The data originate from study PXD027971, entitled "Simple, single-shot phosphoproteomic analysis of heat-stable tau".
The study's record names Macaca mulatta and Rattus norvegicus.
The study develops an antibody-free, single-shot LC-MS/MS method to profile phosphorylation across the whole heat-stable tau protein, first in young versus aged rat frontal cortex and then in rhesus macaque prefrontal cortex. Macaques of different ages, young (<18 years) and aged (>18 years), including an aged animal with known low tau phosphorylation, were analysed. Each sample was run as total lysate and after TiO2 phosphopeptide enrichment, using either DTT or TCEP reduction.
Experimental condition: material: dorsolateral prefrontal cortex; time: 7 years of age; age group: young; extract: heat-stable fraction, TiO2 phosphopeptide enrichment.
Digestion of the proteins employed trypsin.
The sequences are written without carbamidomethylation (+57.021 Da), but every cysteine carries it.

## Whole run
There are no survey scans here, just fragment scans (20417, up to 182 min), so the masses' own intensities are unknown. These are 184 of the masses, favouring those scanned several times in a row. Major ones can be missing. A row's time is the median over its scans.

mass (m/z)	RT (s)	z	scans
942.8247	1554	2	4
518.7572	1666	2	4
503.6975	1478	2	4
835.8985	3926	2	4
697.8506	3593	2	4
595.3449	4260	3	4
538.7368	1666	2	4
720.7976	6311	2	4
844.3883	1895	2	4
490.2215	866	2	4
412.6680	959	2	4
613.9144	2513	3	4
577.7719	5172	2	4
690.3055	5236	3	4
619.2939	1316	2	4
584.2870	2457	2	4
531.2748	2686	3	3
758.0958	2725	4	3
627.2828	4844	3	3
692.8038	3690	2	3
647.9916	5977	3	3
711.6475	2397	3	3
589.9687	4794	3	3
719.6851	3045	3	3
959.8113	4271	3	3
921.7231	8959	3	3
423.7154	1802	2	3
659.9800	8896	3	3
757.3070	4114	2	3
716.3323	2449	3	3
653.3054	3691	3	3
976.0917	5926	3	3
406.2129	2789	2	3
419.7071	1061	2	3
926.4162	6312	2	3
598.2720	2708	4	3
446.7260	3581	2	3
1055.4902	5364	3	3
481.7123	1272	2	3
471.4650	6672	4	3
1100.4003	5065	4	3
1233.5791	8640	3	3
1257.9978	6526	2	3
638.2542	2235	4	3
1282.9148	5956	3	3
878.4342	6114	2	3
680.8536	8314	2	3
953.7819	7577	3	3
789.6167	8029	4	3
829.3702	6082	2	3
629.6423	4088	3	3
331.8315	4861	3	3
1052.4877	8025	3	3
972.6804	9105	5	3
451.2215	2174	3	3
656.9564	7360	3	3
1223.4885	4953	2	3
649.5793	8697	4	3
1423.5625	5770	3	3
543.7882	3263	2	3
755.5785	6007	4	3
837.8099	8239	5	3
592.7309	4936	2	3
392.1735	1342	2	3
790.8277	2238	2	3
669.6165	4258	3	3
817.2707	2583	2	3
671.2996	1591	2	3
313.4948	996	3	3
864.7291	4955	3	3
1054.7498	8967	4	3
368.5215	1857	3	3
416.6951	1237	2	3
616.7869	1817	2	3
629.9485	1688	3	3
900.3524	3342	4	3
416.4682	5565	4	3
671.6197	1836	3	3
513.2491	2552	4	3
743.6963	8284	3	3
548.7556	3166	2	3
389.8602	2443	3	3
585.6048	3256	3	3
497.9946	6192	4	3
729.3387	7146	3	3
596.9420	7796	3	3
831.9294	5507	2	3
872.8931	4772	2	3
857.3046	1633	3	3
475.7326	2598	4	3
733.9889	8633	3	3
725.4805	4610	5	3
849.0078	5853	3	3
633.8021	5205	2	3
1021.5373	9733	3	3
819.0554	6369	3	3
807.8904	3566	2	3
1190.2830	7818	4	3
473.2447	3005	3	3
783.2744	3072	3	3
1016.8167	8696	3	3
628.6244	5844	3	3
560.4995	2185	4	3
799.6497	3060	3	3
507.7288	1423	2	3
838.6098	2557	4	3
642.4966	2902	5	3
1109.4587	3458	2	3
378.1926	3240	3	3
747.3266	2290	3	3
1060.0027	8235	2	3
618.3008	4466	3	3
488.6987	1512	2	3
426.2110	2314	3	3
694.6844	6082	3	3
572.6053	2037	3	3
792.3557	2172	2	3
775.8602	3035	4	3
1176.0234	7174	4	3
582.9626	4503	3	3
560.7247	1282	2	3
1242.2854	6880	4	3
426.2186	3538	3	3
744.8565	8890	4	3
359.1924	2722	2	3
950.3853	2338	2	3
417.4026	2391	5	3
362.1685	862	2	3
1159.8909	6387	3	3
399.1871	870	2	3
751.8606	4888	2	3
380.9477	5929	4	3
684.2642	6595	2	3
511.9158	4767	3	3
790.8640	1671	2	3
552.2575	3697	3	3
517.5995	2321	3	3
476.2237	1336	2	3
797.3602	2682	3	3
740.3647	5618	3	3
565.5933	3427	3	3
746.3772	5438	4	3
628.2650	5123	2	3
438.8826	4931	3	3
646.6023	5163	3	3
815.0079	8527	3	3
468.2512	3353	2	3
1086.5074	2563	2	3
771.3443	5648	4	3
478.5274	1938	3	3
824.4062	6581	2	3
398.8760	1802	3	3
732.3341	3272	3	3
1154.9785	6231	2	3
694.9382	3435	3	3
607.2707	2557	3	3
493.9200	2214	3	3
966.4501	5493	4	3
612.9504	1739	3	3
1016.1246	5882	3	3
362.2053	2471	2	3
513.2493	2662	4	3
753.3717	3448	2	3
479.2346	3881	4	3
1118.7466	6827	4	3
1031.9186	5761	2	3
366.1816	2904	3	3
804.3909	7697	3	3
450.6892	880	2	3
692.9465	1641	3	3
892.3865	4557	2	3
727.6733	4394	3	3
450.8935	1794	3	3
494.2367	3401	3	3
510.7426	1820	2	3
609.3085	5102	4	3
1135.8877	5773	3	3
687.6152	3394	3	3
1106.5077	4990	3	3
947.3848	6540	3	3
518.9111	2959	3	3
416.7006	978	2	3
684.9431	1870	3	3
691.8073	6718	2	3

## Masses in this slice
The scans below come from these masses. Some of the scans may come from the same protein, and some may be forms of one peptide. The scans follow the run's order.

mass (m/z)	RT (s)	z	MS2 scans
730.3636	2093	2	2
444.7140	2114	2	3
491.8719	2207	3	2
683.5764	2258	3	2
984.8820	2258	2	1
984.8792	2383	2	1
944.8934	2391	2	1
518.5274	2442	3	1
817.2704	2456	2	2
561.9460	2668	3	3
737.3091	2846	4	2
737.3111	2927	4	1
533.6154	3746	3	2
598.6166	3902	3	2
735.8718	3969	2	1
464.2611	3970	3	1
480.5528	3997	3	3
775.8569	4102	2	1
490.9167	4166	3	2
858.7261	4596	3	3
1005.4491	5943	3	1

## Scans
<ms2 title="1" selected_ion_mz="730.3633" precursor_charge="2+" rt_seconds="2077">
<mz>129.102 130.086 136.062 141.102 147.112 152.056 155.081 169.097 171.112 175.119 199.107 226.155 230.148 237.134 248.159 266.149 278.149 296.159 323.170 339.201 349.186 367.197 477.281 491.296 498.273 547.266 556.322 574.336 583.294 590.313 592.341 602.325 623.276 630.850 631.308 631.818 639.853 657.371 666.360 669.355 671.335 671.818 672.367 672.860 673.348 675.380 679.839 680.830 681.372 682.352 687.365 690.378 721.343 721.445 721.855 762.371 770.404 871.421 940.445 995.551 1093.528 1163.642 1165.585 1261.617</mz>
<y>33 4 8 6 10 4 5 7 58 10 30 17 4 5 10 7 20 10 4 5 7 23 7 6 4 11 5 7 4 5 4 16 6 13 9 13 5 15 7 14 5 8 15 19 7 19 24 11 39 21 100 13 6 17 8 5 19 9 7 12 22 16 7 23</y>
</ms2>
Top hit: TPPAPKT(+79.97)PPSSATK (very strong)
Source protein: Microtubule-associated protein tau (MAPT, P57786)
Fragment annotation: y1 at 147.112; y2 at 248.159; y6 at 590.313; y7 at 687.365; y10 at 1093.528; y10++ at 547.266; y12 at 1261.617; y12++ at 631.308; y13++ at 679.839; b2 at 199.107; b3 at 296.159; b4 at 367.197; b6 at 592.341; y1-H2O at 129.102; y1-NH3 at 130.086; y2-H2O at 230.148; y7-H2O at 669.355; y8-H3PO4 at 770.404; y10-H3PO4 at 995.551; y10-H3PO4++ at 498.273; y12-H3PO4 at 1163.642; y13-H3PO4++ at 630.850; b3-H2O at 278.149; b4-H2O at 349.186; b6-H2O at 574.336; b7-H3PO4 at 675.380; a2 at 171.112; a4 at 339.201; precursor-H3PO4++ at 681.372; int PA-CO at 141.102; int PA at 169.097; int PK at 226.155; int PPA at 266.149; int PPAPK at 491.296

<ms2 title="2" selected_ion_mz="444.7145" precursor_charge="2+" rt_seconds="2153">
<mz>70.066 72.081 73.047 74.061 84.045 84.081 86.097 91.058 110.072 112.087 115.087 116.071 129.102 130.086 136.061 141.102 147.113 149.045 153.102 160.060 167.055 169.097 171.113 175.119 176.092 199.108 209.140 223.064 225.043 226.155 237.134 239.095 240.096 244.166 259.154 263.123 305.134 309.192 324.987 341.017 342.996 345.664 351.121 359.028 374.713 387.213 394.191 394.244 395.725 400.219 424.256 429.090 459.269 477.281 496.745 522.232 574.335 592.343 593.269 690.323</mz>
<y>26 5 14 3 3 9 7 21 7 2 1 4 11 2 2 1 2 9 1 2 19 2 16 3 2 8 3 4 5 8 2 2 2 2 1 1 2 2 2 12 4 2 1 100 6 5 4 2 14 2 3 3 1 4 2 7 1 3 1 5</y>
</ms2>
Compared with scan 1, this peptide measures about 571.30 Da lighter. The peaks in common include that scan's b2 and b6. Moved by the same mass, divided by the ion's charge: scan 1's y7 to 116.071 (y1 here), y10 to 522.232 (y4 here), y12 to 690.323 (y6 here), y12++ to 345.664 (y6++ here), y13++ to 394.191 (y7++ here).
Top hit: TPPAPKT(+79.97)P (strong)
Source protein: Microtubule-associated protein tau (MAPT, P57786)
Fragment annotation: y1 at 116.071; y4 at 522.232; y5 at 593.269; y6 at 690.323; y6++ at 345.664; y7++ at 394.191; b2 at 199.108; b6 at 592.343; y4-H3PO4 at 424.256; b6-H2O at 574.335; a1 at 74.061; a2 at 171.113; precursor-H3PO4++ at 395.725; int PAPK at 394.244; immonium P at 70.066; immonium K-NH3 at 84.081

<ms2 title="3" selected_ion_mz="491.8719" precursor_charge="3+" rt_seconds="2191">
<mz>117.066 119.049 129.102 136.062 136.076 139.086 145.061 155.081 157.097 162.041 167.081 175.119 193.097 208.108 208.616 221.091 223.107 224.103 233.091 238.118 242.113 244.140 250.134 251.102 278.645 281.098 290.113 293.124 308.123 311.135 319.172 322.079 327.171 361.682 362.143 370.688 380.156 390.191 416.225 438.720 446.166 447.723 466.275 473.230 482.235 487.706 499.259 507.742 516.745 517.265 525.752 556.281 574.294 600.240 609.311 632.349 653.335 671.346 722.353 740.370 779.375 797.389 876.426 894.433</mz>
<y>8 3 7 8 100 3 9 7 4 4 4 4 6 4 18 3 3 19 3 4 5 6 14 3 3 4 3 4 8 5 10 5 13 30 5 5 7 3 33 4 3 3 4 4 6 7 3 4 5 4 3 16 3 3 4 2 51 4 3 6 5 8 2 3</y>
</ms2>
Top hit: SGYSSPGSPGT(+79.97)PGSR (very strong)
Source protein: Microtubule-associated protein tau (MAPT, P57786)
Fragment annotation: y1 at 175.119; y3 at 319.172; y4 at 416.225; y4++ at 208.616; b2 at 145.061; b3 at 308.123; y2-H2O at 244.140; y5-H3PO4 at 499.259; y5-H3PO4++ at 250.134; y6-H3PO4 at 556.281; y6-H3PO4++ at 278.645; y7-H3PO4 at 653.335; y7-H3PO4++ at 327.171; y8-H3PO4 at 740.370; y8-H3PO4++ at 370.688; y9-H3PO4 at 797.389; y10-H3PO4 at 894.433; y10-H3PO4++ at 447.723; y10-H2O++ at 487.706; b3-H2O at 290.113; a2 at 117.066; int PG at 155.081; int GY-CO at 193.097; int GY at 221.091; int YS-CO at 223.107; int SPG-H2O at 224.103; int YS-H2O at 233.091; int SPG at 242.113; int YS at 251.102; immonium Y at 136.076

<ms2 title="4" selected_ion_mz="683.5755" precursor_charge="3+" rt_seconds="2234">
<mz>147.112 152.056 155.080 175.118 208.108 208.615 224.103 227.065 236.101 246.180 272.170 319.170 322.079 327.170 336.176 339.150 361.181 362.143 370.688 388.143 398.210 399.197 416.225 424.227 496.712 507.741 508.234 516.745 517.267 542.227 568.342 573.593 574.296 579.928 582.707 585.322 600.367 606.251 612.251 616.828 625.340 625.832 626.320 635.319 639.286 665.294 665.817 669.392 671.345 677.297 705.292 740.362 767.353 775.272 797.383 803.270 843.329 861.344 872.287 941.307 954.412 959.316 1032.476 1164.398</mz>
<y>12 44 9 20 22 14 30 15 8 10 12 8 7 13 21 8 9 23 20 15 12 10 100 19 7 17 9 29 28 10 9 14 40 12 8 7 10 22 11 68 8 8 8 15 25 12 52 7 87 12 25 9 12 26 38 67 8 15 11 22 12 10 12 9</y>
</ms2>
Top hit: SGDRS(+79.97)GYSS(+79.97)PGS(+79.97)PGTPGSR (very weak) / S(+79.97)GDRSGYSS(+79.97)PGS(+79.97)PGTPGSR (very weak) / S(+79.97)GDRSGYS(+79.97)SPGS(+79.97)PGTPGSR (very weak) / SGDRS(+79.97)GYS(+79.97)SPGS(+79.97)PGTPGSR (very weak)
Source protein: Microtubule-associated protein tau (MAPT, P57786)
Fragment annotation (best match): y1 at 175.118; y3 at 319.170; y4 at 416.225; y4++ at 208.615; y5 at 517.267; y6 at 574.296; y7 at 671.345; y7++ at 336.176; y10++ at 496.712; b7 at 803.270; y4-H2O at 398.210; y4-NH3 at 399.197; y7-H2O++ at 327.170; y8-H3PO4 at 740.362; y8-H3PO4++ at 370.688; y9-H3PO4 at 797.383; b6-H3PO4 at 542.227; b7-H3PO4 at 705.292; b8-H2O at 872.287; b9-H3PO4 at 959.316; a7 at 775.272; int PG at 155.080; int S(+79.97)PG at 322.079

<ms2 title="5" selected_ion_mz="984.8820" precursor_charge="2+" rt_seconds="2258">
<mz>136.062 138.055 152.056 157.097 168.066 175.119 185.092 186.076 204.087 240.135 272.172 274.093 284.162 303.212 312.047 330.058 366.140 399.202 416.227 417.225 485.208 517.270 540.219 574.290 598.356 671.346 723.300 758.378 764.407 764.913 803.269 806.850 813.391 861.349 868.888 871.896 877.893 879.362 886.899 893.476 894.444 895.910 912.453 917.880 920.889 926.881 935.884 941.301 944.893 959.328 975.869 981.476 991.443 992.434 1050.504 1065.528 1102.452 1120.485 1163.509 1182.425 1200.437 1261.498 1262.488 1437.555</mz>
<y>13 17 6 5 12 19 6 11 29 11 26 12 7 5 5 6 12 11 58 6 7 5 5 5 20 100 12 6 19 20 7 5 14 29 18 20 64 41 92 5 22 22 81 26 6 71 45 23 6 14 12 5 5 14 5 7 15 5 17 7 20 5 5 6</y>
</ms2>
Top hit: SGDRS(+79.97)GYSS(+79.97)PGSPGTPGSR (very weak) / S(+79.97)GDRSGYSS(+79.97)PGSPGTPGSR (very weak) / SGDRSGYS(+79.97)S(+79.97)PGSPGTPGSR (very weak) / SGDRSGY(+79.97)SS(+79.97)PGSPGTPGSR (very weak)
Source protein: Microtubule-associated protein tau (MAPT, P57786)
Fragment annotation (best match): y1 at 175.119; y4 at 416.227; y5 at 517.270; y6 at 574.290; y7 at 671.346; y8 at 758.378; y10 at 912.453; b7 at 803.269; y4-NH3 at 399.202; y10-H2O at 894.444; y11-H3PO4 at 981.476; b5-H3PO4 at 485.208; b9-H3PO4 at 959.328; b12-H3PO4 at 1200.437; precursor-H3PO4++ at 935.884; precursor-H2O++ at 975.869

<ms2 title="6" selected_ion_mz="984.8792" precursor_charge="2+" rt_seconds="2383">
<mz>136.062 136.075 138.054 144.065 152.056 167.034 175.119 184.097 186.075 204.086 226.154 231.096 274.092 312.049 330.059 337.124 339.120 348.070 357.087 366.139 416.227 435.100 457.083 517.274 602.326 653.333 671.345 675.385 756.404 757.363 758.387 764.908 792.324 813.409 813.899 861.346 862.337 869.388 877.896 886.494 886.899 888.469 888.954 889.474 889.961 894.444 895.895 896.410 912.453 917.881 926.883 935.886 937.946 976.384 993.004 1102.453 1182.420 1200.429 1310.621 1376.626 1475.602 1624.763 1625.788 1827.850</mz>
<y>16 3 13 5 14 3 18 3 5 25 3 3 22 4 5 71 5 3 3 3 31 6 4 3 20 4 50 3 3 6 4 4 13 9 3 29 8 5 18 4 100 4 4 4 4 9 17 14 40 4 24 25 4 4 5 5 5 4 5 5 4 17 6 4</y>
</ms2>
Top hit: S(+79.97)GDRSGYSS(+79.97)PGSPGTPGSR (weak) / SGDRSGYS(+79.97)S(+79.97)PGSPGTPGSR (very weak) / SGDRS(+79.97)GYSS(+79.97)PGSPGTPGSR (very weak)
Source protein: Microtubule-associated protein tau (MAPT, P57786)
Fragment annotation (best match): y1 at 175.119; y4 at 416.227; y5 at 517.274; y7 at 671.345; y8 at 758.387; y10 at 912.453; y7-H2O at 653.333; y10-H2O at 894.444; b8-H3PO4 at 792.324; b12-H3PO4 at 1200.429; precursor-H3PO4++ at 935.886; immonium Y at 136.075

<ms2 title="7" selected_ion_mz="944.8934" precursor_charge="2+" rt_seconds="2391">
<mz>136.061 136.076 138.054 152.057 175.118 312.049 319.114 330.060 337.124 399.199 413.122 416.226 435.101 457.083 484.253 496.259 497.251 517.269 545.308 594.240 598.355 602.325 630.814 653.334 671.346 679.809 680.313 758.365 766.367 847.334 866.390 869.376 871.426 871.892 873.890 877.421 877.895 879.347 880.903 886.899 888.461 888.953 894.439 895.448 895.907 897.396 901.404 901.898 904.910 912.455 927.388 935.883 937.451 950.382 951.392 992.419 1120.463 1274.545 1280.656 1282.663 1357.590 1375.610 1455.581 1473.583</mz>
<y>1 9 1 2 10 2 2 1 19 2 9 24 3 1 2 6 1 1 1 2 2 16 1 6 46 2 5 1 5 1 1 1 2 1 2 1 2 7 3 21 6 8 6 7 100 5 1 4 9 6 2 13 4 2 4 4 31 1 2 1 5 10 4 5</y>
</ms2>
Top hit: SGDRSGYSS(+79.97)PGSPGTPGSR (moderate) / SGDRSGYSSPGS(+79.97)PGTPGSR (very weak) / SGDRSGYS(+79.97)SPGSPGTPGSR (very weak)
Source protein: Microtubule-associated protein tau (MAPT, P57786)
Fragment annotation (best match): y1 at 175.118; y4 at 416.226; y5 at 517.269; y7 at 671.346; y8 at 758.365; y10 at 912.455; b15 at 1473.583; y4-NH3 at 399.199; y7-H2O at 653.334; y10-H2O at 894.439; y16-H3PO4++ at 766.367; b9-H3PO4 at 879.347; b12-H3PO4 at 1120.463; b14-H3PO4 at 1274.545; b15-H3PO4 at 1375.610; b15-H2O at 1455.581; precursor-H3PO4++ at 895.907; precursor-H2O++ at 935.883; immonium Y at 136.076; y10-H2O 13C at 895.448

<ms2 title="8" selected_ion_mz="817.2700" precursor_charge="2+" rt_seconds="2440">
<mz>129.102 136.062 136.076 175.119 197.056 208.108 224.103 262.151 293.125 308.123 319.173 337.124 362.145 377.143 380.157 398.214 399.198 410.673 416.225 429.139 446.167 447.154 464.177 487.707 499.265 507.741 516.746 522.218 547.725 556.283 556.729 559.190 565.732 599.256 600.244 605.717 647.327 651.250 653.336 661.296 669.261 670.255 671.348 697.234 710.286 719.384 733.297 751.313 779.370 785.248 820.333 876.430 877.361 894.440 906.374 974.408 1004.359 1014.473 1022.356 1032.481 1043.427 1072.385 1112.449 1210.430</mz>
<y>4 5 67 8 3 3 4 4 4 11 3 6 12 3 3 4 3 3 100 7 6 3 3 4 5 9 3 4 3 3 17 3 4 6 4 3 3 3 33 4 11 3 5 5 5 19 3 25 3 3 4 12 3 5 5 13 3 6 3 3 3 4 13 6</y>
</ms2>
Against scan 3, the neutral mass is about 159.93 Da heavier. Shared peaks include that scan's b3, y1, y3 and y4.
Top hit: SGYS(+79.97)SPGS(+79.97)PGT(+79.97)PGSR (weak) / SGYSS(+79.97)PGS(+79.97)PGT(+79.97)PGSR (weak)
Source protein: Microtubule-associated protein tau (MAPT, P57786)
Fragment annotation (best match): y1 at 175.119; y2 at 262.151; y3 at 319.173; y4 at 416.225; y7 at 751.313; y10 at 1072.385; b3 at 308.123; y4-H2O at 398.214; y4-NH3 at 399.198; y5-H3PO4 at 499.265; y6-H3PO4 at 556.283; y7-H3PO4 at 653.336; y7-H2O at 733.297; y8-H3PO4 at 820.333; y8-H3PO4++ at 410.673; y9-H3PO4 at 877.361; y10-H3PO4 at 974.408; y10-H3PO4++ at 487.707; b4-H3PO4 at 377.143; b5-H3PO4 at 464.177; b8-H3PO4 at 785.248; immonium Y at 136.076

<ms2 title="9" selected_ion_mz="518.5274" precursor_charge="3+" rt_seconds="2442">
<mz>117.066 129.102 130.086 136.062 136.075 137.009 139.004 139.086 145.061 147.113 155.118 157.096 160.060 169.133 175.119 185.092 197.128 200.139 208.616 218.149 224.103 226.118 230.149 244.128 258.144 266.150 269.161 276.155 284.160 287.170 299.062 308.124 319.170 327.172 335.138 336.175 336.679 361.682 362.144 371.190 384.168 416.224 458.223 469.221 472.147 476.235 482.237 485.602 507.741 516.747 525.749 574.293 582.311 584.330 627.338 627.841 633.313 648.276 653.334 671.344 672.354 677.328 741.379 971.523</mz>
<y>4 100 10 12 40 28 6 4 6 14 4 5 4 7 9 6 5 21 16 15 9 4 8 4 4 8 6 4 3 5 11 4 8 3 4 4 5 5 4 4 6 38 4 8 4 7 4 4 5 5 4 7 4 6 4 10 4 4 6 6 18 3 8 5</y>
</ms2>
Relative to scan 3, this peptide measures about 79.97 Da heavier. The peaks in common include that scan's b2, b3, y1, y3, y4 and y4++.
Top hit: SGYSS(+79.97)PGS(+79.97)PGTPGSR (weak) / SGYS(+79.97)S(+79.97)PGSPGTPGSR (very weak) / SGYS(+79.97)SPGS(+79.97)PGTPGSR (very weak)
Source protein: Microtubule-associated protein tau (MAPT, P57786)
Fragment annotation (best match): y1 at 175.119; y3 at 319.170; y4 at 416.224; y4++ at 208.616; y6 at 574.293; y7 at 671.344; y7++ at 336.175; b2 at 145.061; b3 at 308.124; y7-H2O at 653.334; y7-H2O++ at 327.172; a2 at 117.066; immonium Y at 136.075

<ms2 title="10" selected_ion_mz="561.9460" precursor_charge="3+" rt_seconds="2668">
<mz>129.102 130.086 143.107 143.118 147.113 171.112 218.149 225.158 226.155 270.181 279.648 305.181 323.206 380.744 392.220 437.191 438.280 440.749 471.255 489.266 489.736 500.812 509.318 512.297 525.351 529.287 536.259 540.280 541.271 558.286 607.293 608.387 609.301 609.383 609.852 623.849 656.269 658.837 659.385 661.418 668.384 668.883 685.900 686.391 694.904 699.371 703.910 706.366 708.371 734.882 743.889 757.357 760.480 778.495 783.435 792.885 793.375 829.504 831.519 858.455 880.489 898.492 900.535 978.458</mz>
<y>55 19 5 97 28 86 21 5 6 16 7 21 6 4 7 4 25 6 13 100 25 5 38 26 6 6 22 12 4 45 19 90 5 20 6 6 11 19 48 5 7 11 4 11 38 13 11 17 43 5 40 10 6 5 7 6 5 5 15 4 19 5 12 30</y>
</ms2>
Top hit: VAVVRT(+79.97)PPKS(+79.97)PSSAK (strong) / VAVVRT(+79.97)PPKSPS(+79.97)SAK (very weak)
Source protein: Microtubule-associated protein tau (MAPT, P57786)
Fragment annotation (best match): y1 at 147.113; y2 at 218.149; y3 at 305.181; y4 at 392.220; y5 at 489.266; y6 at 656.269; y9 at 978.458; y9++ at 489.736; y13++ at 757.357; y14++ at 792.885; b2 at 171.112; b3 at 270.181; b5 at 525.351; b6 at 706.366; y1-H2O at 129.102; y1-NH3 at 130.086; y5-H2O at 471.255; y6-H3PO4 at 558.286; y6-H3PO4++ at 279.648; y7-H3PO4 at 686.391; y8-H3PO4 at 783.435; y9-H3PO4 at 880.489; y9-H3PO4++ at 440.749; y11-H3PO4++ at 609.301; y12-H3PO4++ at 658.837; y13-H3PO4++ at 708.371; y14-H3PO4++ at 743.889; b6-H3PO4 at 608.387; a2 at 143.118; precursor-H3PO4+++ at 529.287; int PK at 226.155; int PPK at 323.206; int VRT(+79.97) at 437.191; int VVRT(+79.97) at 536.259

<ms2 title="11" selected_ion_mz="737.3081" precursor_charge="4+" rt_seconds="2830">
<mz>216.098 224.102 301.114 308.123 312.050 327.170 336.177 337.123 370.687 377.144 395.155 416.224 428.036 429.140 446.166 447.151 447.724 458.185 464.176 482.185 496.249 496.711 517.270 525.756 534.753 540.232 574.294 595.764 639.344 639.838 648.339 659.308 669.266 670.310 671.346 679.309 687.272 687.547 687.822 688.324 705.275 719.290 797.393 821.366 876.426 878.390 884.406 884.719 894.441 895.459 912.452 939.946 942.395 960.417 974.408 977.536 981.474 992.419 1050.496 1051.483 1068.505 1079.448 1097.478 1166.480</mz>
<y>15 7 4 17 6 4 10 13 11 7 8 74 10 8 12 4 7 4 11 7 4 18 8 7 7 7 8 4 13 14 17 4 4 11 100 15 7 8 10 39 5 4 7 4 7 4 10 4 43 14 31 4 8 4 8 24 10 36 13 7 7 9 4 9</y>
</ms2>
Top hit: T(+79.97)PPSSGEPPKSGDRSGYSSPGS(+79.97)PGTPGSR (moderate) / TPPS(+79.97)SGEPPKSGDRSGYSSPGS(+79.97)PGTPGSR (very weak) / TPPSS(+79.97)GEPPKSGDRSGYSSPGS(+79.97)PGTPGSR (very weak)
Source protein: a variant or close relative of Microtubule-associated protein tau (MAPT, P57786)
Fragment annotation (best match): y4 at 416.224; y5 at 517.270; y6 at 574.294; y7 at 671.346; y7++ at 336.177; y10 at 992.419; y10++ at 496.711; y11 at 1079.448; y11++ at 540.232; y12 at 1166.480; y7-H2O++ at 327.170; y8-H3PO4++ at 370.687; y9-H3PO4 at 797.393; y10-H3PO4 at 894.441; y10-H2O at 974.408; y10-H3PO4++ at 447.724; y11-H3PO4 at 981.474; y12-H3PO4 at 1068.505; y12-H3PO4++ at 534.753; y22-NH3++ at 1097.478; int SGY at 308.123; int SGYS at 395.155; int PSSGE at 458.185

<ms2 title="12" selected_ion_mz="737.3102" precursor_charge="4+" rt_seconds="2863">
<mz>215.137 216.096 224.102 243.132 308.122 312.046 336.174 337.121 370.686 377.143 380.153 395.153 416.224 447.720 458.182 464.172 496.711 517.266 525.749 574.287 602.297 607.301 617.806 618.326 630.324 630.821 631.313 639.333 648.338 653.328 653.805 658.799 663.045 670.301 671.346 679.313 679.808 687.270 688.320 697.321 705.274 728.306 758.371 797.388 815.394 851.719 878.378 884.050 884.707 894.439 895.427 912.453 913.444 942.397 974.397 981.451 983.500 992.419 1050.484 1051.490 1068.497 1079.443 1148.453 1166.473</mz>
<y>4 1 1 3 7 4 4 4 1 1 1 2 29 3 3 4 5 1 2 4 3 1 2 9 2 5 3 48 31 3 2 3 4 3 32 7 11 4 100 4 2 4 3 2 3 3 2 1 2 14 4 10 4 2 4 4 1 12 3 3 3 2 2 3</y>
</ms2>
Top hit: T(+79.97)PPSSGEPPKSGDRSGYSSPGS(+79.97)PGTPGSR (weak) / T(+79.97)PPSSGEPPKSGDRSGYSS(+79.97)PGSPGTPGSR (very weak) / TPPS(+79.97)SGEPPKSGDRSGYSSPGS(+79.97)PGTPGSR (very weak) / TPPSS(+79.97)GEPPKSGDRSGYSSPGS(+79.97)PGTPGSR (very weak)
Source protein: a variant or close relative of Microtubule-associated protein tau (MAPT, P57786), if the peptide is right
Fragment annotation (best match): y4 at 416.224; y5 at 517.266; y6 at 574.287; y7 at 671.346; y7++ at 336.174; y10 at 992.419; y10++ at 496.711; y11 at 1079.443; y12 at 1166.473; y7-H2O at 653.328; y8-H3PO4++ at 370.686; y9-H3PO4 at 797.388; y10-H3PO4 at 894.439; y10-H2O at 974.397; y10-H3PO4++ at 447.720; y11-H3PO4 at 981.451; y12-H3PO4 at 1068.497; y12-H2O at 1148.453; b14-H3PO4++ at 688.320; b14-H2O++ at 728.306; int SGY at 308.122; int SGYS at 395.153; int PSSGE at 458.182

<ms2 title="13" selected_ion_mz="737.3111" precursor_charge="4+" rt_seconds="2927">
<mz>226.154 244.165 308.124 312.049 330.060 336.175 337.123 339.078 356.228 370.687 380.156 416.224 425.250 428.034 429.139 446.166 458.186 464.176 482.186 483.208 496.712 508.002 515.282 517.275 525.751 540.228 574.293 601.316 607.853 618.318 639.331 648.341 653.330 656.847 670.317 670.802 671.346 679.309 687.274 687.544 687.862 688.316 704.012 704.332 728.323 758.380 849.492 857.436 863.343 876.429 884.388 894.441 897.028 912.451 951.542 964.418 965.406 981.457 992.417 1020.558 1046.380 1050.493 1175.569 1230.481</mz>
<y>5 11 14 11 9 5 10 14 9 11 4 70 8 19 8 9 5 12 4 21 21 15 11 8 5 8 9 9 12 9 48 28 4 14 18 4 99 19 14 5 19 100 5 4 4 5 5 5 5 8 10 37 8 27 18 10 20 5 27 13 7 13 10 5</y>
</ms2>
Top hit: T(+79.97)PPSSGEPPKSGDRSGYSSPGS(+79.97)PGTPGSR (weak) / TPPS(+79.97)SGEPPKSGDRSGYSSPGS(+79.97)PGTPGSR (very weak) / TPPSSGEPPKSGDRSGYSS(+79.97)PGS(+79.97)PGTPGSR (very weak) / TPPSSGEPPKSGDRSGYS(+79.97)SPGS(+79.97)PGTPGSR (very weak)
Source protein: a variant or close relative of Microtubule-associated protein tau (MAPT, P57786), if the peptide is right
Fragment annotation (best match): y4 at 416.224; y5 at 517.275; y6 at 574.293; y7 at 671.346; y7++ at 336.175; y10 at 992.417; y10++ at 496.712; y11++ at 540.228; y7-H2O at 653.330; y8-H3PO4++ at 370.687; y10-H3PO4 at 894.441; y15-H3PO4++ at 688.316; int PK at 226.154; int SGY at 308.124; int PSSGE at 458.186

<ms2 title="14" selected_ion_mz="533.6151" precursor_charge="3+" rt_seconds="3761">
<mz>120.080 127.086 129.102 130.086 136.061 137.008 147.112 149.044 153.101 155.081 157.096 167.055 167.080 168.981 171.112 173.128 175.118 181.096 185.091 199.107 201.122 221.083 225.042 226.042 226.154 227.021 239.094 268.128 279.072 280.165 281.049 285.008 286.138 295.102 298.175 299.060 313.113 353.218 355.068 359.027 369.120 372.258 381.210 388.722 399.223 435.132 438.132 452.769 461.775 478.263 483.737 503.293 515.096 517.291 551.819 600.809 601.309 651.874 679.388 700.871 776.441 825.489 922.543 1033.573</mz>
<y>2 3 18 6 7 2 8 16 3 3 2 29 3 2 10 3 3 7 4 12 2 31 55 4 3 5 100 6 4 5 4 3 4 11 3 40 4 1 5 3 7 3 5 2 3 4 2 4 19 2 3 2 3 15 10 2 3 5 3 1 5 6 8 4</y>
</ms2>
Top hit: TPSLPT(+79.97)PPAREPKK (very strong)
Source protein: Microtubule-associated protein tau (MAPT, P57786)
Fragment annotation: y1 at 147.112; y3 at 372.258; y7 at 825.489; y8 at 922.543; y8++ at 461.775; y10++ at 600.809; y12++ at 700.871; b2 at 199.107; b3 at 286.138; b4 at 399.223; y1-H2O at 129.102; y1-NH3 at 130.086; y8-H2O++ at 452.769; y9-H3PO4++ at 503.293; y10-H3PO4++ at 551.819; y12-H3PO4++ at 651.874; b2-H2O at 181.096; b3-H2O at 268.128; b4-H2O at 381.210; b5-H2O at 478.263; a2 at 171.112; int PSL-H2O at 280.165; int PSL at 298.175; int PAREPK at 679.388; y10++ 13C at 601.309

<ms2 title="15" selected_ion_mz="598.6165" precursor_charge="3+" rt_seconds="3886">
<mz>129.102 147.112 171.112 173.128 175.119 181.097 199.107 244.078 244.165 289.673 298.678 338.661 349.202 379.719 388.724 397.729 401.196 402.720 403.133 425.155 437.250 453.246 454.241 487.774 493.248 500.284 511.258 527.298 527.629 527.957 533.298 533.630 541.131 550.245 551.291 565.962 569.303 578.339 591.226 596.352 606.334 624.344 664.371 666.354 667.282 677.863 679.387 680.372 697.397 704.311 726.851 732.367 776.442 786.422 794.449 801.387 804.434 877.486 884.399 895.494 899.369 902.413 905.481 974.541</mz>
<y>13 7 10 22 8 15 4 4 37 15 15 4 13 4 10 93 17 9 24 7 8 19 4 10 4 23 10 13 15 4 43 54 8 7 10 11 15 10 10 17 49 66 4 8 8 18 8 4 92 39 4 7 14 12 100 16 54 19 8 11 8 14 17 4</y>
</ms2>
Top hit: S(+79.97)RTPSLPT(+79.97)PPAREPK (moderate) / SRT(+79.97)PSLPT(+79.97)PPAREPK (very weak)
Source protein: Microtubule-associated protein tau (MAPT, P57786)
Fragment annotation (best match): y1 at 147.112; y2 at 244.165; y6 at 697.397; y6++ at 349.202; y7 at 794.449; y7++ at 397.729; b3 at 425.155; y1-H2O at 129.102; y6-H2O at 679.387; y6-NH3 at 680.372; y7-H2O at 776.442; y7-H2O++ at 388.724; y8-H3PO4 at 877.486; y9-H3PO4 at 974.541; y9-H3PO4++ at 487.774; b5-H3PO4 at 511.258; b5-H2O at 591.226; b6-H3PO4 at 624.344; b6-H2O at 704.311; b8-H3PO4 at 902.413; b13-H3PO4++ at 726.851; precursor-H3PO4+++ at 565.962; int TP-CO at 171.112; int TP-H2O at 181.097; int TP at 199.107; int PARE at 454.241; int PPARE at 551.291

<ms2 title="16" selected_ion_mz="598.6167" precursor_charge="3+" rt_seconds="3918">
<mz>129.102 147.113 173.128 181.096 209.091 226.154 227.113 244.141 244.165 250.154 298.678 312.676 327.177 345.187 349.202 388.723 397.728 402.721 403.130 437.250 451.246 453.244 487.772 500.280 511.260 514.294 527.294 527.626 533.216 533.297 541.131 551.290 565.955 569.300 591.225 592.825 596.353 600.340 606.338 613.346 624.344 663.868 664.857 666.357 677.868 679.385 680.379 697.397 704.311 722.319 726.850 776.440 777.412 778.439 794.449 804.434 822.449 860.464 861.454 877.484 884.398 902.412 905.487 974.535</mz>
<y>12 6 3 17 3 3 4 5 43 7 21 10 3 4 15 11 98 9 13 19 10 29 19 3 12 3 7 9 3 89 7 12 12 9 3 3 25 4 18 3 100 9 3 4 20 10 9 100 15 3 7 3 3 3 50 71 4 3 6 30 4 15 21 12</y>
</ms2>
Top hit: SRTPS(+79.97)LPT(+79.97)PPAREPK (moderate) / SRT(+79.97)PSLPT(+79.97)PPAREPK (very weak)
Source protein: Microtubule-associated protein tau (MAPT, P57786)
Fragment annotation (best match): y1 at 147.113; y2 at 244.165; y5 at 600.340; y6 at 697.397; y6++ at 349.202; y7 at 794.449; y7++ at 397.728; b2 at 244.141; b3 at 345.187; b6 at 722.319; y1-H2O at 129.102; y2-H2O at 226.154; y6-H2O at 679.385; y7-H2O at 776.440; y7-H2O++ at 388.723; y8-H3PO4 at 877.484; y9-H3PO4 at 974.535; y9-H3PO4++ at 487.772; b2-NH3 at 227.113; b3-H2O at 327.177; b5-H3PO4 at 511.260; b5-H2O at 591.225; b6-H3PO4 at 624.344; b6-H2O at 704.311; b6-H3PO4++ at 312.676; b8-H3PO4 at 902.412; b13-H3PO4++ at 726.850; precursor-H3PO4+++ at 565.955; int PPARE at 551.290

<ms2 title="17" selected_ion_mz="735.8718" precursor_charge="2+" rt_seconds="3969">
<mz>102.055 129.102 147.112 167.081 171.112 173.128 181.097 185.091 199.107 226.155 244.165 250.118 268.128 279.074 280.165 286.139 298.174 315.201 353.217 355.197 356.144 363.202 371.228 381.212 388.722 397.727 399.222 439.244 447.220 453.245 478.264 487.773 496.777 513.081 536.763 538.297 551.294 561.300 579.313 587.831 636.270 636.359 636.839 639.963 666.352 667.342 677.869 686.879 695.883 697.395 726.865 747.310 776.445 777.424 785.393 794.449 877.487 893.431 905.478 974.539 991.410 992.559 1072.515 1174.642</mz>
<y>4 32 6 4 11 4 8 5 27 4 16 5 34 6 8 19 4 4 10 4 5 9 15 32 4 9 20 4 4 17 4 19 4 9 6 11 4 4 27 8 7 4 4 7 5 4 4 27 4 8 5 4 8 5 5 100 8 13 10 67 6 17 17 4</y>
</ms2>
Compared with scan 14, this peptide measures about 128.09 Da lighter. Recurring here: scan 14's b2, b3, b4 and y1. Shifted by that mass, divided by the ion's charge: scan 14's y3 to 244.165 (y2 here), y7 to 697.395 (y6 here), y8 to 794.449 (y7 here), y8++ to 397.727 (y7++ here), y10++ to 536.763 (y9++ here).
Top hit: TPSLPT(+79.97)PPAREPK (very strong)
Source protein: Microtubule-associated protein tau (MAPT, P57786)
Fragment annotation: y1 at 147.112; y2 at 244.165; y6 at 697.395; y7 at 794.449; y7++ at 397.727; y9 at 1072.515; y9++ at 536.763; b2 at 199.107; b3 at 286.139; b4 at 399.222; y1-H2O at 129.102; y2-H2O at 226.155; y3-H2O at 355.197; y7-H2O at 776.445; y7-NH3 at 777.424; y7-H2O++ at 388.722; y8-H3PO4 at 877.487; y8-H3PO4++ at 439.244; y9-H3PO4 at 974.539; y9-H3PO4++ at 487.773; y11-H3PO4++ at 587.831; y12-H3PO4++ at 636.359; b2-H2O at 181.097; b3-H2O at 268.128; b4-H2O at 381.212; b5-H2O at 478.264; b6-H3PO4 at 579.313; a2 at 171.112; a4 at 371.228; precursor-H3PO4++ at 686.879; precursor-H2O++ at 726.865; int PS-H2O at 167.081; int PS at 185.091; int PT(+79.97) at 279.074; int PSL-H2O at 280.165; int PSL at 298.174; int PPARE at 551.294; immonium E at 102.055

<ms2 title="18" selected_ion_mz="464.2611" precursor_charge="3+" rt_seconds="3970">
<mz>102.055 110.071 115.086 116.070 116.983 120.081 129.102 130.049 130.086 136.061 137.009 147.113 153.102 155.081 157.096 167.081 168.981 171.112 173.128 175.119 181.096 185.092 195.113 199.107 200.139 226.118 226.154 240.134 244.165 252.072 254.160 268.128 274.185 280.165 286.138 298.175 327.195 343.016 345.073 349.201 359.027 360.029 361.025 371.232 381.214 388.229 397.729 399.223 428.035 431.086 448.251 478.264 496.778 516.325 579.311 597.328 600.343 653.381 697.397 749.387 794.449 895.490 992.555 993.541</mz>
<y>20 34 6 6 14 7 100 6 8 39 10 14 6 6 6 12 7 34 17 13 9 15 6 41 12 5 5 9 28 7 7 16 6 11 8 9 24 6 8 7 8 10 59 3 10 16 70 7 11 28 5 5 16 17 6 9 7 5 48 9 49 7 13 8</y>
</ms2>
Compared with scan 17, the neutral mass is about 79.97 Da lighter. Shared peaks include that scan's b2, b3, b4, y1, y2, y6, y7 and y7++. Shifted by that mass, divided by the ion's charge: that scan's y9 to 992.555, y9++ to 496.778.
Top hit: TPSLPTPPAREPK (very strong)
Source protein: Microtubule-associated protein tau (MAPT, P57786)
Fragment annotation: y1 at 147.113; y2 at 244.165; y5 at 600.343; y6 at 697.397; y6++ at 349.201; y7 at 794.449; y7++ at 397.729; y8 at 895.490; y8++ at 448.251; y9 at 992.555; y9++ at 496.778; b2 at 199.107; b3 at 286.138; b4 at 399.223; b6 at 597.328; y1-H2O at 129.102; y1-NH3 at 130.086; y2-H2O at 226.154; b2-H2O at 181.096; b3-H2O at 268.128; b4-H2O at 381.214; b5-H2O at 478.264; b6-H2O at 579.311; a2 at 171.112; int PS-CO at 157.096; int PS-H2O at 167.081; int PS at 185.092; int PP at 195.113; int PSL-H2O at 280.165; int PSL at 298.175; immonium E at 102.055

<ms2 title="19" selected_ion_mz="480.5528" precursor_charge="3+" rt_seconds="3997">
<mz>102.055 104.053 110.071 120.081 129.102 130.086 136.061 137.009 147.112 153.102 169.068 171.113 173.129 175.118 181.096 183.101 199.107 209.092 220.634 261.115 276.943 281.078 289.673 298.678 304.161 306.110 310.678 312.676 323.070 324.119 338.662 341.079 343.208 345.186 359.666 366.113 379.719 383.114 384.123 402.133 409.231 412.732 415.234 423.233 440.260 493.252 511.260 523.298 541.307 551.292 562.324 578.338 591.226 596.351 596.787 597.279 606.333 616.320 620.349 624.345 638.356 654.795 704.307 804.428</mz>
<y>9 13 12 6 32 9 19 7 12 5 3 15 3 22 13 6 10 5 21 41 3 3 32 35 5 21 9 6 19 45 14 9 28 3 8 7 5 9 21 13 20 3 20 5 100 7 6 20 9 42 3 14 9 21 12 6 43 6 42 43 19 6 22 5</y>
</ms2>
Top hit: SRTPS(+79.97)LPT(+79.97)PPAR (weak) / SRT(+79.97)PSLPT(+79.97)PPAR (very weak) / S(+79.97)RTPSLPT(+79.97)PPAR (very weak)
Source protein: Microtubule-associated protein tau (MAPT, P57786)
Fragment annotation (best match): y1 at 175.118; y3 at 343.208; y4 at 440.260; y4++ at 220.634; y6++ at 359.666; b3 at 345.186; y4-NH3 at 423.233; y5-H3PO4 at 523.298; y6-H3PO4 at 620.349; y6-H3PO4++ at 310.678; b5-H3PO4 at 511.260; b5-H2O at 591.226; b6-H3PO4 at 624.345; b6-H2O at 704.307; b6-H3PO4++ at 312.676

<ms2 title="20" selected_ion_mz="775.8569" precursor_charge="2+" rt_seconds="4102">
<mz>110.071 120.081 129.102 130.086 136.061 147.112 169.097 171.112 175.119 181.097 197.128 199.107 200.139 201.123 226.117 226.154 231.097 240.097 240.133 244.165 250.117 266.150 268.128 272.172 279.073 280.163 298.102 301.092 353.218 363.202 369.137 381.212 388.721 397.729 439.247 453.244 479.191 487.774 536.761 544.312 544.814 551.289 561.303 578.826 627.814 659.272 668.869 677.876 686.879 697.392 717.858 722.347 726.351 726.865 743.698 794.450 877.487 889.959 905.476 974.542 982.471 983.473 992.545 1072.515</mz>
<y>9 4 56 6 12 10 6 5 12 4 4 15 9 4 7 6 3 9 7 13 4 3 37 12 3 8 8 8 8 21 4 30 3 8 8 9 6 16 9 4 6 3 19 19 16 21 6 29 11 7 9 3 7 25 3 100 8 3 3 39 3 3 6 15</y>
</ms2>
Relative to scan 17, this peptide measures about 79.97 Da heavier. Shared peaks include scan 17's b2, y1, y2, y6, y7, y7++, y9 and y9++. Shifted by that mass: that scan's b4 to 479.191.
Top hit: TPS(+79.97)LPT(+79.97)PPAREPK (very strong)
Source protein: Microtubule-associated protein tau (MAPT, P57786)
Fragment annotation: y1 at 147.112; y2 at 244.165; y6 at 697.392; y7 at 794.450; y7++ at 397.729; y9 at 1072.515; y9++ at 536.761; b2 at 199.107; b4 at 479.191; y1-H2O at 129.102; y1-NH3 at 130.086; y2-H2O at 226.154; y7-H2O++ at 388.721; y8-H3PO4 at 877.487; y8-H3PO4++ at 439.247; y9-H3PO4 at 974.542; y9-H3PO4++ at 487.774; y10-H3PO4++ at 544.312; y11-H3PO4++ at 627.814; b2-H2O at 181.097; b3-H3PO4 at 268.128; b4-H3PO4 at 381.212; b6-H3PO4 at 659.272; a2 at 171.112; precursor-H3PO4++ at 726.865; int PA at 169.097; int PPA at 266.150; int PT(+79.97) at 279.073; int PPARE at 551.289

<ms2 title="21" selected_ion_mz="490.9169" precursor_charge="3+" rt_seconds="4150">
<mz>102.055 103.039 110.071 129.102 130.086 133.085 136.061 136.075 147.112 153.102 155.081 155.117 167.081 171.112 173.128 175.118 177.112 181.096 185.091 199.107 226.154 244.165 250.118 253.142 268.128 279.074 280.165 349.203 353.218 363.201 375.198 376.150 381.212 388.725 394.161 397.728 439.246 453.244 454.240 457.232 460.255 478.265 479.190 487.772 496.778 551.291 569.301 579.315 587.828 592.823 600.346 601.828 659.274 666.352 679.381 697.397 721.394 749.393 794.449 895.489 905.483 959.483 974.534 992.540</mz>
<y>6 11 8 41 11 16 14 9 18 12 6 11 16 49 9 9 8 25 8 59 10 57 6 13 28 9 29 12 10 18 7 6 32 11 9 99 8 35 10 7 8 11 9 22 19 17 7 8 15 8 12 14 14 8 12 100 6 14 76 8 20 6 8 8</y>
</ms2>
The same neutral mass as scan 17, at another charge, but 3 min later. A modification may sit on another residue here, which would move the fragments between the two sites. Shared peaks include scan 17's b2, y1, y2, y6, y7 and y7++.
Top hit: TPS(+79.97)LPTPPAREPK (moderate) / T(+79.97)PSLPTPPAREPK (very weak)
Source protein: Microtubule-associated protein tau (MAPT, P57786)
Fragment annotation (best match): y1 at 147.112; y2 at 244.165; y5 at 600.346; y6 at 697.397; y6++ at 349.203; y7 at 794.449; y7++ at 397.728; y8 at 895.489; y9 at 992.540; y9++ at 496.778; y12+++ at 457.232; b2 at 199.107; b4 at 479.190; y1-H2O at 129.102; y1-NH3 at 130.086; y2-H2O at 226.154; y6-H2O at 679.381; y7-H2O++ at 388.725; y8-H2O++ at 439.246; y9-H2O at 974.534; y9-H2O++ at 487.772; y11-H3PO4++ at 587.828; b2-H2O at 181.096; b3-H3PO4 at 268.128; b4-H3PO4 at 381.212; b5-H3PO4 at 478.265; b6-H3PO4 at 579.315; b6-H2O at 659.274; a2 at 171.112; int PARE at 454.240; int PPARE at 551.291; immonium E at 102.055

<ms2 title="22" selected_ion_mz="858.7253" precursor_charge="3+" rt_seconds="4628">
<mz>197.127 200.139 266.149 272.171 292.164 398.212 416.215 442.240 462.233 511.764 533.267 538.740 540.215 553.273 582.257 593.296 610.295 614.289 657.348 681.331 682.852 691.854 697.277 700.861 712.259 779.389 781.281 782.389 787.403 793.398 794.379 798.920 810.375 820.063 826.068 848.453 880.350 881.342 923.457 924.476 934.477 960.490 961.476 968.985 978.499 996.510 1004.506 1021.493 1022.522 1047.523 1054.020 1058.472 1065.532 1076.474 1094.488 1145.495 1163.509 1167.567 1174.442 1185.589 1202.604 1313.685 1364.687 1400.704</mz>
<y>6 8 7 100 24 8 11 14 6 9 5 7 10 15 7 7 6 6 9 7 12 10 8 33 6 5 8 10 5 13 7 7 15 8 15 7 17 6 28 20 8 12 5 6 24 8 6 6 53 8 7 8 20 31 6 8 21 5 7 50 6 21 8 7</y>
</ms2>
Top hit: AKTDHGAEIVYKSPVVS(+79.97)GDTS(+79.97)PR (strong)
Source protein: Microtubule-associated protein tau (MAPT, P57786)
Fragment annotation: y2 at 272.171; y4 at 540.215; y6 at 712.259; y10 at 1174.442; b2 at 200.139; b4 at 416.215; b5 at 553.273; b6 at 610.295; b7 at 681.331; b8 at 810.375; b9 at 923.457; b9++ at 462.233; b10 at 1022.522; b10++ at 511.764; b11 at 1185.589; b11++ at 593.296; b12 at 1313.685; b12++ at 657.348; b13 at 1400.704; b13++ at 700.861; b15++ at 798.920; b16++ at 848.453; y4-H3PO4 at 442.240; y6-H3PO4 at 614.289; y7-H3PO4 at 781.281; y8-H3PO4 at 880.350; y10-H3PO4 at 1076.474; y10-H3PO4++ at 538.740; y11-H3PO4 at 1163.509; y11-H3PO4++ at 582.257; b10-H2O at 1004.506; b11-H2O at 1167.567; b13-H2O++ at 691.854; b19-H3PO4++ at 968.985; precursor-H3PO4+++ at 826.068; int PV at 197.127; int YK at 292.164

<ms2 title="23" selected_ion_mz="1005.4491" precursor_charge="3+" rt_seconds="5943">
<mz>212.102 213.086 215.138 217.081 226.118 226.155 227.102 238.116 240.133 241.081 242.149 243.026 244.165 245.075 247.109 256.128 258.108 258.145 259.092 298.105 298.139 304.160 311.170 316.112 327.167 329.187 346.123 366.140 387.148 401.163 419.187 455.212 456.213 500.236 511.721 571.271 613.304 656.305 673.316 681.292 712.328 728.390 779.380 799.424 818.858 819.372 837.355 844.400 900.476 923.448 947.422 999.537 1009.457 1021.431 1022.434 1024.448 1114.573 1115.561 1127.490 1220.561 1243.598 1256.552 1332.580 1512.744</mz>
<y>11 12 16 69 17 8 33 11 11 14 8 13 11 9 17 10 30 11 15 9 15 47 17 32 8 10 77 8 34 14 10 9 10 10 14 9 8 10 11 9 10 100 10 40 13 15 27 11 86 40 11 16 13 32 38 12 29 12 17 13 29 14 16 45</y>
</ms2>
Top hit: SEELGS(+79.97)ETSDAKSTPTAEDVTAPLVDER (very weak) / SEELGSETSDAKST(+79.97)PTAEDVTAPLVDER (very weak) / SEELGSETS(+79.97)DAKSTPTAEDVTAPLVDER (very weak) / SEELGSETSDAKS(+79.97)TPTAEDVTAPLVDER (very weak)
Source protein: Microtubule-associated protein tau (MAPT, P57786), if the peptide is right
Fragment annotation (best match): y2 at 304.160; y3 at 419.187; y6 at 728.390; y7 at 799.424; y8 at 900.476; y9 at 999.537; y10 at 1114.573; y11 at 1243.598; y14 at 1512.744; b2 at 217.081; b3 at 346.123; y4-H2O at 500.236; y11-H2O++ at 613.304; int EE-H2O at 241.081; int ED at 245.075; int EE at 259.092; int AED at 316.112

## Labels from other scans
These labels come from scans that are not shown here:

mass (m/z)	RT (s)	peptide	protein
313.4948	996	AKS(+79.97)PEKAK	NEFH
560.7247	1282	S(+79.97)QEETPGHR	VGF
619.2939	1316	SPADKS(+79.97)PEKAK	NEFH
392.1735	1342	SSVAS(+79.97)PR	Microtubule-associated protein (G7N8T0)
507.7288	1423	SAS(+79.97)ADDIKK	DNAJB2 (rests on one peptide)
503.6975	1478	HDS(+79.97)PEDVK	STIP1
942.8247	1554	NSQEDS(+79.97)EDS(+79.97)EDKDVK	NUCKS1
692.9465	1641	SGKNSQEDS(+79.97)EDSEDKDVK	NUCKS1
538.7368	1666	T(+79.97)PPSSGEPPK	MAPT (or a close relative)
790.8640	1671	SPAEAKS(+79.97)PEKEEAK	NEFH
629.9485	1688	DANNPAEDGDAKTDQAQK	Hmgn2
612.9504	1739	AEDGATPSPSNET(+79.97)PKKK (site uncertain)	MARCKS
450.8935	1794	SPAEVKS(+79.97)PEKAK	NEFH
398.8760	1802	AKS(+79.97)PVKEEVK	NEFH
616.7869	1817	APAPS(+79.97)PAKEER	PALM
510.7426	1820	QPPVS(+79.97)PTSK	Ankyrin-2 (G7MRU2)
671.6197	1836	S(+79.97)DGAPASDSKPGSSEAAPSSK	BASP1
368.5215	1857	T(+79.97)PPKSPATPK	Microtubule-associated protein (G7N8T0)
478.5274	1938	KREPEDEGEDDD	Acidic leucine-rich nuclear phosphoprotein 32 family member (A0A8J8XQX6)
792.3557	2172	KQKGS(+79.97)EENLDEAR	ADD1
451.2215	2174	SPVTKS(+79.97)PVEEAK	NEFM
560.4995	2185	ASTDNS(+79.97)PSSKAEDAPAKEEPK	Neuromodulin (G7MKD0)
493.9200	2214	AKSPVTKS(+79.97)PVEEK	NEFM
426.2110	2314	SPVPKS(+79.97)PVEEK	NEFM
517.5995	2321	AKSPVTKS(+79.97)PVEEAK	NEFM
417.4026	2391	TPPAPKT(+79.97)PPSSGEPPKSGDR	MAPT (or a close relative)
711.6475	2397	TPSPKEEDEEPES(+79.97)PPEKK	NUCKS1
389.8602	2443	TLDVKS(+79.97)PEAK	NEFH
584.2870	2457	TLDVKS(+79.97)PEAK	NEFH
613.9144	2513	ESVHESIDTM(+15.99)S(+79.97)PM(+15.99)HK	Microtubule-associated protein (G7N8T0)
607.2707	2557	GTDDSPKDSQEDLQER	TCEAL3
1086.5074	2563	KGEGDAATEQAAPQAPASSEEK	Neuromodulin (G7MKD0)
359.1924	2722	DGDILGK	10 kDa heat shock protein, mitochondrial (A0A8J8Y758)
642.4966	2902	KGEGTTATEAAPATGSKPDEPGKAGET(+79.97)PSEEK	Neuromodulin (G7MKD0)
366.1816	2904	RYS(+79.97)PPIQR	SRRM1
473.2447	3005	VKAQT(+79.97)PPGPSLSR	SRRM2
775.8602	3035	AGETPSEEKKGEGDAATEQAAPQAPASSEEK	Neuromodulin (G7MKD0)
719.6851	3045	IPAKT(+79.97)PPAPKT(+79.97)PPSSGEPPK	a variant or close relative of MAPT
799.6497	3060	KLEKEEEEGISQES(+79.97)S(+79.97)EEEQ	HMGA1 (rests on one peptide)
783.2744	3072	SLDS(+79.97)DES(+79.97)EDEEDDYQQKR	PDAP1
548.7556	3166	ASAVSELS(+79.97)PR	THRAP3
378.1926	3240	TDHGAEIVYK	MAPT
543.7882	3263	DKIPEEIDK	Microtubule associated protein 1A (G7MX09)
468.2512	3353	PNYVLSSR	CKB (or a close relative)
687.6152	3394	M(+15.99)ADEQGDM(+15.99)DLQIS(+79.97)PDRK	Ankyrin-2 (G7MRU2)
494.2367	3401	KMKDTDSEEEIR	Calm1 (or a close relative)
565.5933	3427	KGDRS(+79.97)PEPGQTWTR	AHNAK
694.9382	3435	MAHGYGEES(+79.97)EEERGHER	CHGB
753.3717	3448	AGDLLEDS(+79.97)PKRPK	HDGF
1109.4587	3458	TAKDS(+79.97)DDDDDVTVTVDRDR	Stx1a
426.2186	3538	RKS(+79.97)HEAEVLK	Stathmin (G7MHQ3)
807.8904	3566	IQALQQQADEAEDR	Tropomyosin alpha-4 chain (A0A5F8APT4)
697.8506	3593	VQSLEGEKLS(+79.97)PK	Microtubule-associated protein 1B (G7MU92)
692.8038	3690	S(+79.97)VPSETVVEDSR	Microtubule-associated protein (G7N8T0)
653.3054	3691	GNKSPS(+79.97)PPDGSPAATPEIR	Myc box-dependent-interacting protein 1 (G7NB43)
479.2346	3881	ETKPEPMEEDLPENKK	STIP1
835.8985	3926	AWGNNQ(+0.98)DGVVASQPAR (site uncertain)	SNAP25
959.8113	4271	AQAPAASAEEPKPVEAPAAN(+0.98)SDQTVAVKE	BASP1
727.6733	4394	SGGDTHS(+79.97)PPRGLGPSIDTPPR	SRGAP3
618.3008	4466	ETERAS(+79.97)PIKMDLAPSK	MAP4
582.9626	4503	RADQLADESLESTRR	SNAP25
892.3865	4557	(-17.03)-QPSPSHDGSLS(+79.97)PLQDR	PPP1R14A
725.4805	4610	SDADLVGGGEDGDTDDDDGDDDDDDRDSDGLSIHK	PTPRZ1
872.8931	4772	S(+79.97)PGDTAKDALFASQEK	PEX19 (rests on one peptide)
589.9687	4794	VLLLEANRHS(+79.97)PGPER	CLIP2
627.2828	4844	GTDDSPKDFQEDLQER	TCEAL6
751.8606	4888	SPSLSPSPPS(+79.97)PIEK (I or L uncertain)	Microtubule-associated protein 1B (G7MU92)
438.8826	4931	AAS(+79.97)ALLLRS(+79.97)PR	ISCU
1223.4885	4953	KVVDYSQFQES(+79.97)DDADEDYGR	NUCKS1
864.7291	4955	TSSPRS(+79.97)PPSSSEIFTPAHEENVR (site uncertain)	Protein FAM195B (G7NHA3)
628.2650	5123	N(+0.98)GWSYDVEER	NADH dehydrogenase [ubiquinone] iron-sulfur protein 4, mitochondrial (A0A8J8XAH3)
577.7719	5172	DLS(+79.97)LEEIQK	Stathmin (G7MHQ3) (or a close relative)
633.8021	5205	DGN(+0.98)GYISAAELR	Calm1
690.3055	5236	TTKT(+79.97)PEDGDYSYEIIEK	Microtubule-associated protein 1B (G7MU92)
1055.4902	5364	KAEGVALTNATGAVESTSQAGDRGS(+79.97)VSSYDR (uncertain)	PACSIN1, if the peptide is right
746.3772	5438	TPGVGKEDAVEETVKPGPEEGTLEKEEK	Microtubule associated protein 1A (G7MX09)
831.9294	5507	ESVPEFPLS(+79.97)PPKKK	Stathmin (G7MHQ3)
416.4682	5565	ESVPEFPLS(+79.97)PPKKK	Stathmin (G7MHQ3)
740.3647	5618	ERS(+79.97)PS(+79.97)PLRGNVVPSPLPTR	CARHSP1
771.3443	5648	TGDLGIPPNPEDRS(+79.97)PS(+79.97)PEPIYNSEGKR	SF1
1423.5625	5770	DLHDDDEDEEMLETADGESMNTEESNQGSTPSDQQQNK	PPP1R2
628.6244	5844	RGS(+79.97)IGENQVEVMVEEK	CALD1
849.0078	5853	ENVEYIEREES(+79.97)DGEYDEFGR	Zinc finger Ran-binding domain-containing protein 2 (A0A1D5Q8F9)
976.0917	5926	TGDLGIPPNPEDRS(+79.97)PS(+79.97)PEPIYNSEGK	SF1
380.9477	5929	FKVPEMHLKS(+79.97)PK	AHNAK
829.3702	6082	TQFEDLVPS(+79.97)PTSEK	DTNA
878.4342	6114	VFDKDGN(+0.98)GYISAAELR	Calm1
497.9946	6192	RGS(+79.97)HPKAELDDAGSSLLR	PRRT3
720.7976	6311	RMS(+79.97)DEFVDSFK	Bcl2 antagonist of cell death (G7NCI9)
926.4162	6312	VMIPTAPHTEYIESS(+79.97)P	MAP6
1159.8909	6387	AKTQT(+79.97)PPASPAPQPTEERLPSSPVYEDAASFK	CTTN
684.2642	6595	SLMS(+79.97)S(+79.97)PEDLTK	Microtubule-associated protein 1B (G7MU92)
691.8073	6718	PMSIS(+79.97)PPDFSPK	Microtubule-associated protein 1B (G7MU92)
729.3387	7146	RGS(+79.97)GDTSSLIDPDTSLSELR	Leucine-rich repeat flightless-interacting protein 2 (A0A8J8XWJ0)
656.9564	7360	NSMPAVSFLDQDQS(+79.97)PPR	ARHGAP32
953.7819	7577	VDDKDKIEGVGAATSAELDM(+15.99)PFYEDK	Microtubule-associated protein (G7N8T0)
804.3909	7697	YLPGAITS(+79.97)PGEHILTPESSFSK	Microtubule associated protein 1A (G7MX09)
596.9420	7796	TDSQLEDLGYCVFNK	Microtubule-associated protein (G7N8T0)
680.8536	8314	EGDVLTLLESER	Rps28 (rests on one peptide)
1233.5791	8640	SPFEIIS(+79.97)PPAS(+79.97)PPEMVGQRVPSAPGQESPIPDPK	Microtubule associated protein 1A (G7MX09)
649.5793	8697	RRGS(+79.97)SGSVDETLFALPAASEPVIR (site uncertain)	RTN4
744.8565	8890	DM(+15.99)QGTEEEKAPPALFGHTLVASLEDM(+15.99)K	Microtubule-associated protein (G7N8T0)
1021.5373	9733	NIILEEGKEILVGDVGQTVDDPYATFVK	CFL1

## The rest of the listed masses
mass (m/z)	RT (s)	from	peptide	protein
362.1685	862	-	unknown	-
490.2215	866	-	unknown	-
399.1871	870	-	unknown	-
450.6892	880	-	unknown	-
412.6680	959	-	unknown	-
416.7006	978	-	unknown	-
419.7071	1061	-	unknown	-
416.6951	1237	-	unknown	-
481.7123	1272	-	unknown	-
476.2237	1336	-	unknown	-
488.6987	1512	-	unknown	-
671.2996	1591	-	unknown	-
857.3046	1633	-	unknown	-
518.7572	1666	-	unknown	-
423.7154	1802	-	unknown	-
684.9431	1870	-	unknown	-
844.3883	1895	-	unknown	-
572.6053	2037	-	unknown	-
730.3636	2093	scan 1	TPPAPKT(+79.97)PPSSATK	MAPT
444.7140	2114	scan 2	TPPAPKT(+79.97)P	MAPT
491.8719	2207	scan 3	SGYSSPGSPGT(+79.97)PGSR	MAPT
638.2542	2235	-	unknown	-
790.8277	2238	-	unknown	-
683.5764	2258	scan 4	SGDRS(+79.97)GYSS(+79.97)PGS(+79.97)PGTPGSR (site uncertain)	MAPT
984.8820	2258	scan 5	SGDRS(+79.97)GYSS(+79.97)PGSPGTPGSR (site uncertain)	MAPT
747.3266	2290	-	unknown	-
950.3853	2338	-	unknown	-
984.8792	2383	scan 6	S(+79.97)GDRSGYSS(+79.97)PGSPGTPGSR (site uncertain)	MAPT
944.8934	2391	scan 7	SGDRSGYSS(+79.97)PGSPGTPGSR (site uncertain)	MAPT
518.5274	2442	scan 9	SGYSS(+79.97)PGS(+79.97)PGTPGSR (site uncertain)	MAPT
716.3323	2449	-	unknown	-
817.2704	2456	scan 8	SGYS(+79.97)SPGS(+79.97)PGT(+79.97)PGSR (site uncertain)	MAPT
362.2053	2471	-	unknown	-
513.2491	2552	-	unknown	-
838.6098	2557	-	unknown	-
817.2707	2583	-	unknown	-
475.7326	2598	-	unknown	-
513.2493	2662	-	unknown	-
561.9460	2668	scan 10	VAVVRT(+79.97)PPKS(+79.97)PSSAK (site uncertain)	MAPT
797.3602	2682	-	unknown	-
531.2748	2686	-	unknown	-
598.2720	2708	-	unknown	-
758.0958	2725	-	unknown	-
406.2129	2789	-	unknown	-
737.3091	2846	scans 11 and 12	T(+79.97)PPSSGEPPKSGDRSGYSSPGS(+79.97)PGTPGSR (site uncertain)	a variant or close relative of MAPT
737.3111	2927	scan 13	T(+79.97)PPSSGEPPKSGDRSGYSSPGS(+79.97)PGTPGSR (only a guess)	a variant or close relative of MAPT, if the peptide is right
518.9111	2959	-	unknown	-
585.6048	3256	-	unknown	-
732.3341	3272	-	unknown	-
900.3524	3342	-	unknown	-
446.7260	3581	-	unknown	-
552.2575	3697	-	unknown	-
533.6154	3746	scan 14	TPSLPT(+79.97)PPAREPKK	MAPT
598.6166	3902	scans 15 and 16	S(+79.97)RTPSLPT(+79.97)PPAREPK (site uncertain)	MAPT
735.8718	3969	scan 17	TPSLPT(+79.97)PPAREPK	MAPT
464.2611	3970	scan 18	TPSLPTPPAREPK	MAPT
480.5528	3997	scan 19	SRTPS(+79.97)LPT(+79.97)PPAR (site uncertain)	MAPT
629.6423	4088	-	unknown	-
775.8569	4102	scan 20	TPS(+79.97)LPT(+79.97)PPAREPK	MAPT
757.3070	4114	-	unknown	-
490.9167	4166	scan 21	TPS(+79.97)LPTPPAREPK (site uncertain)	MAPT
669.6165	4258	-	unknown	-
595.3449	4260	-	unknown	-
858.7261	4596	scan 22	AKTDHGAEIVYKSPVVS(+79.97)GDTS(+79.97)PR	MAPT
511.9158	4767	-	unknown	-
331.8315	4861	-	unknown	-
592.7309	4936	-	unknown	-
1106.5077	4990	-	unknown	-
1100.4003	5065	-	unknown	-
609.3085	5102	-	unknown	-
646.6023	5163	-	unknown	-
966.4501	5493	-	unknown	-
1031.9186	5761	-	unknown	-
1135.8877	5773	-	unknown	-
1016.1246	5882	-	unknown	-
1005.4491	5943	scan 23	SEELGS(+79.97)ETSDAKSTPTAEDVTAPLVDER (only a guess)	MAPT, if the peptide is right
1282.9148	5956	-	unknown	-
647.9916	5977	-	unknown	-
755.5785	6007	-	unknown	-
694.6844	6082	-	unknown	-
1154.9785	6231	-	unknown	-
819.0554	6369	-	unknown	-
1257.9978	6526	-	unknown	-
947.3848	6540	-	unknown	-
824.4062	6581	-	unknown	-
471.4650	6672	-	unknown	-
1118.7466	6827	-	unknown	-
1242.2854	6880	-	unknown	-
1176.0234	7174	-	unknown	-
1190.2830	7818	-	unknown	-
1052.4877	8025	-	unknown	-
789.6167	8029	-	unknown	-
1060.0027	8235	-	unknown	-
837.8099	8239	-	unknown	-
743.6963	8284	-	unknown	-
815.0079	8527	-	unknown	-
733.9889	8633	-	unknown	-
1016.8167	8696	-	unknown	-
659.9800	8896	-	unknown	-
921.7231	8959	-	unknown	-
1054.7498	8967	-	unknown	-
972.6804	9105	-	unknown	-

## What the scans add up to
- Scans 1, 2, 3, 4, 5, 6, 7, 8, 9, 10, 11, 14, 15, 16, 17, 18, 19, 20, 21 and 22: 11 peptides of Microtubule-associated protein tau (MAPT, P57786) or of its close relatives. Scans 12, 13 and 23 may belong here too.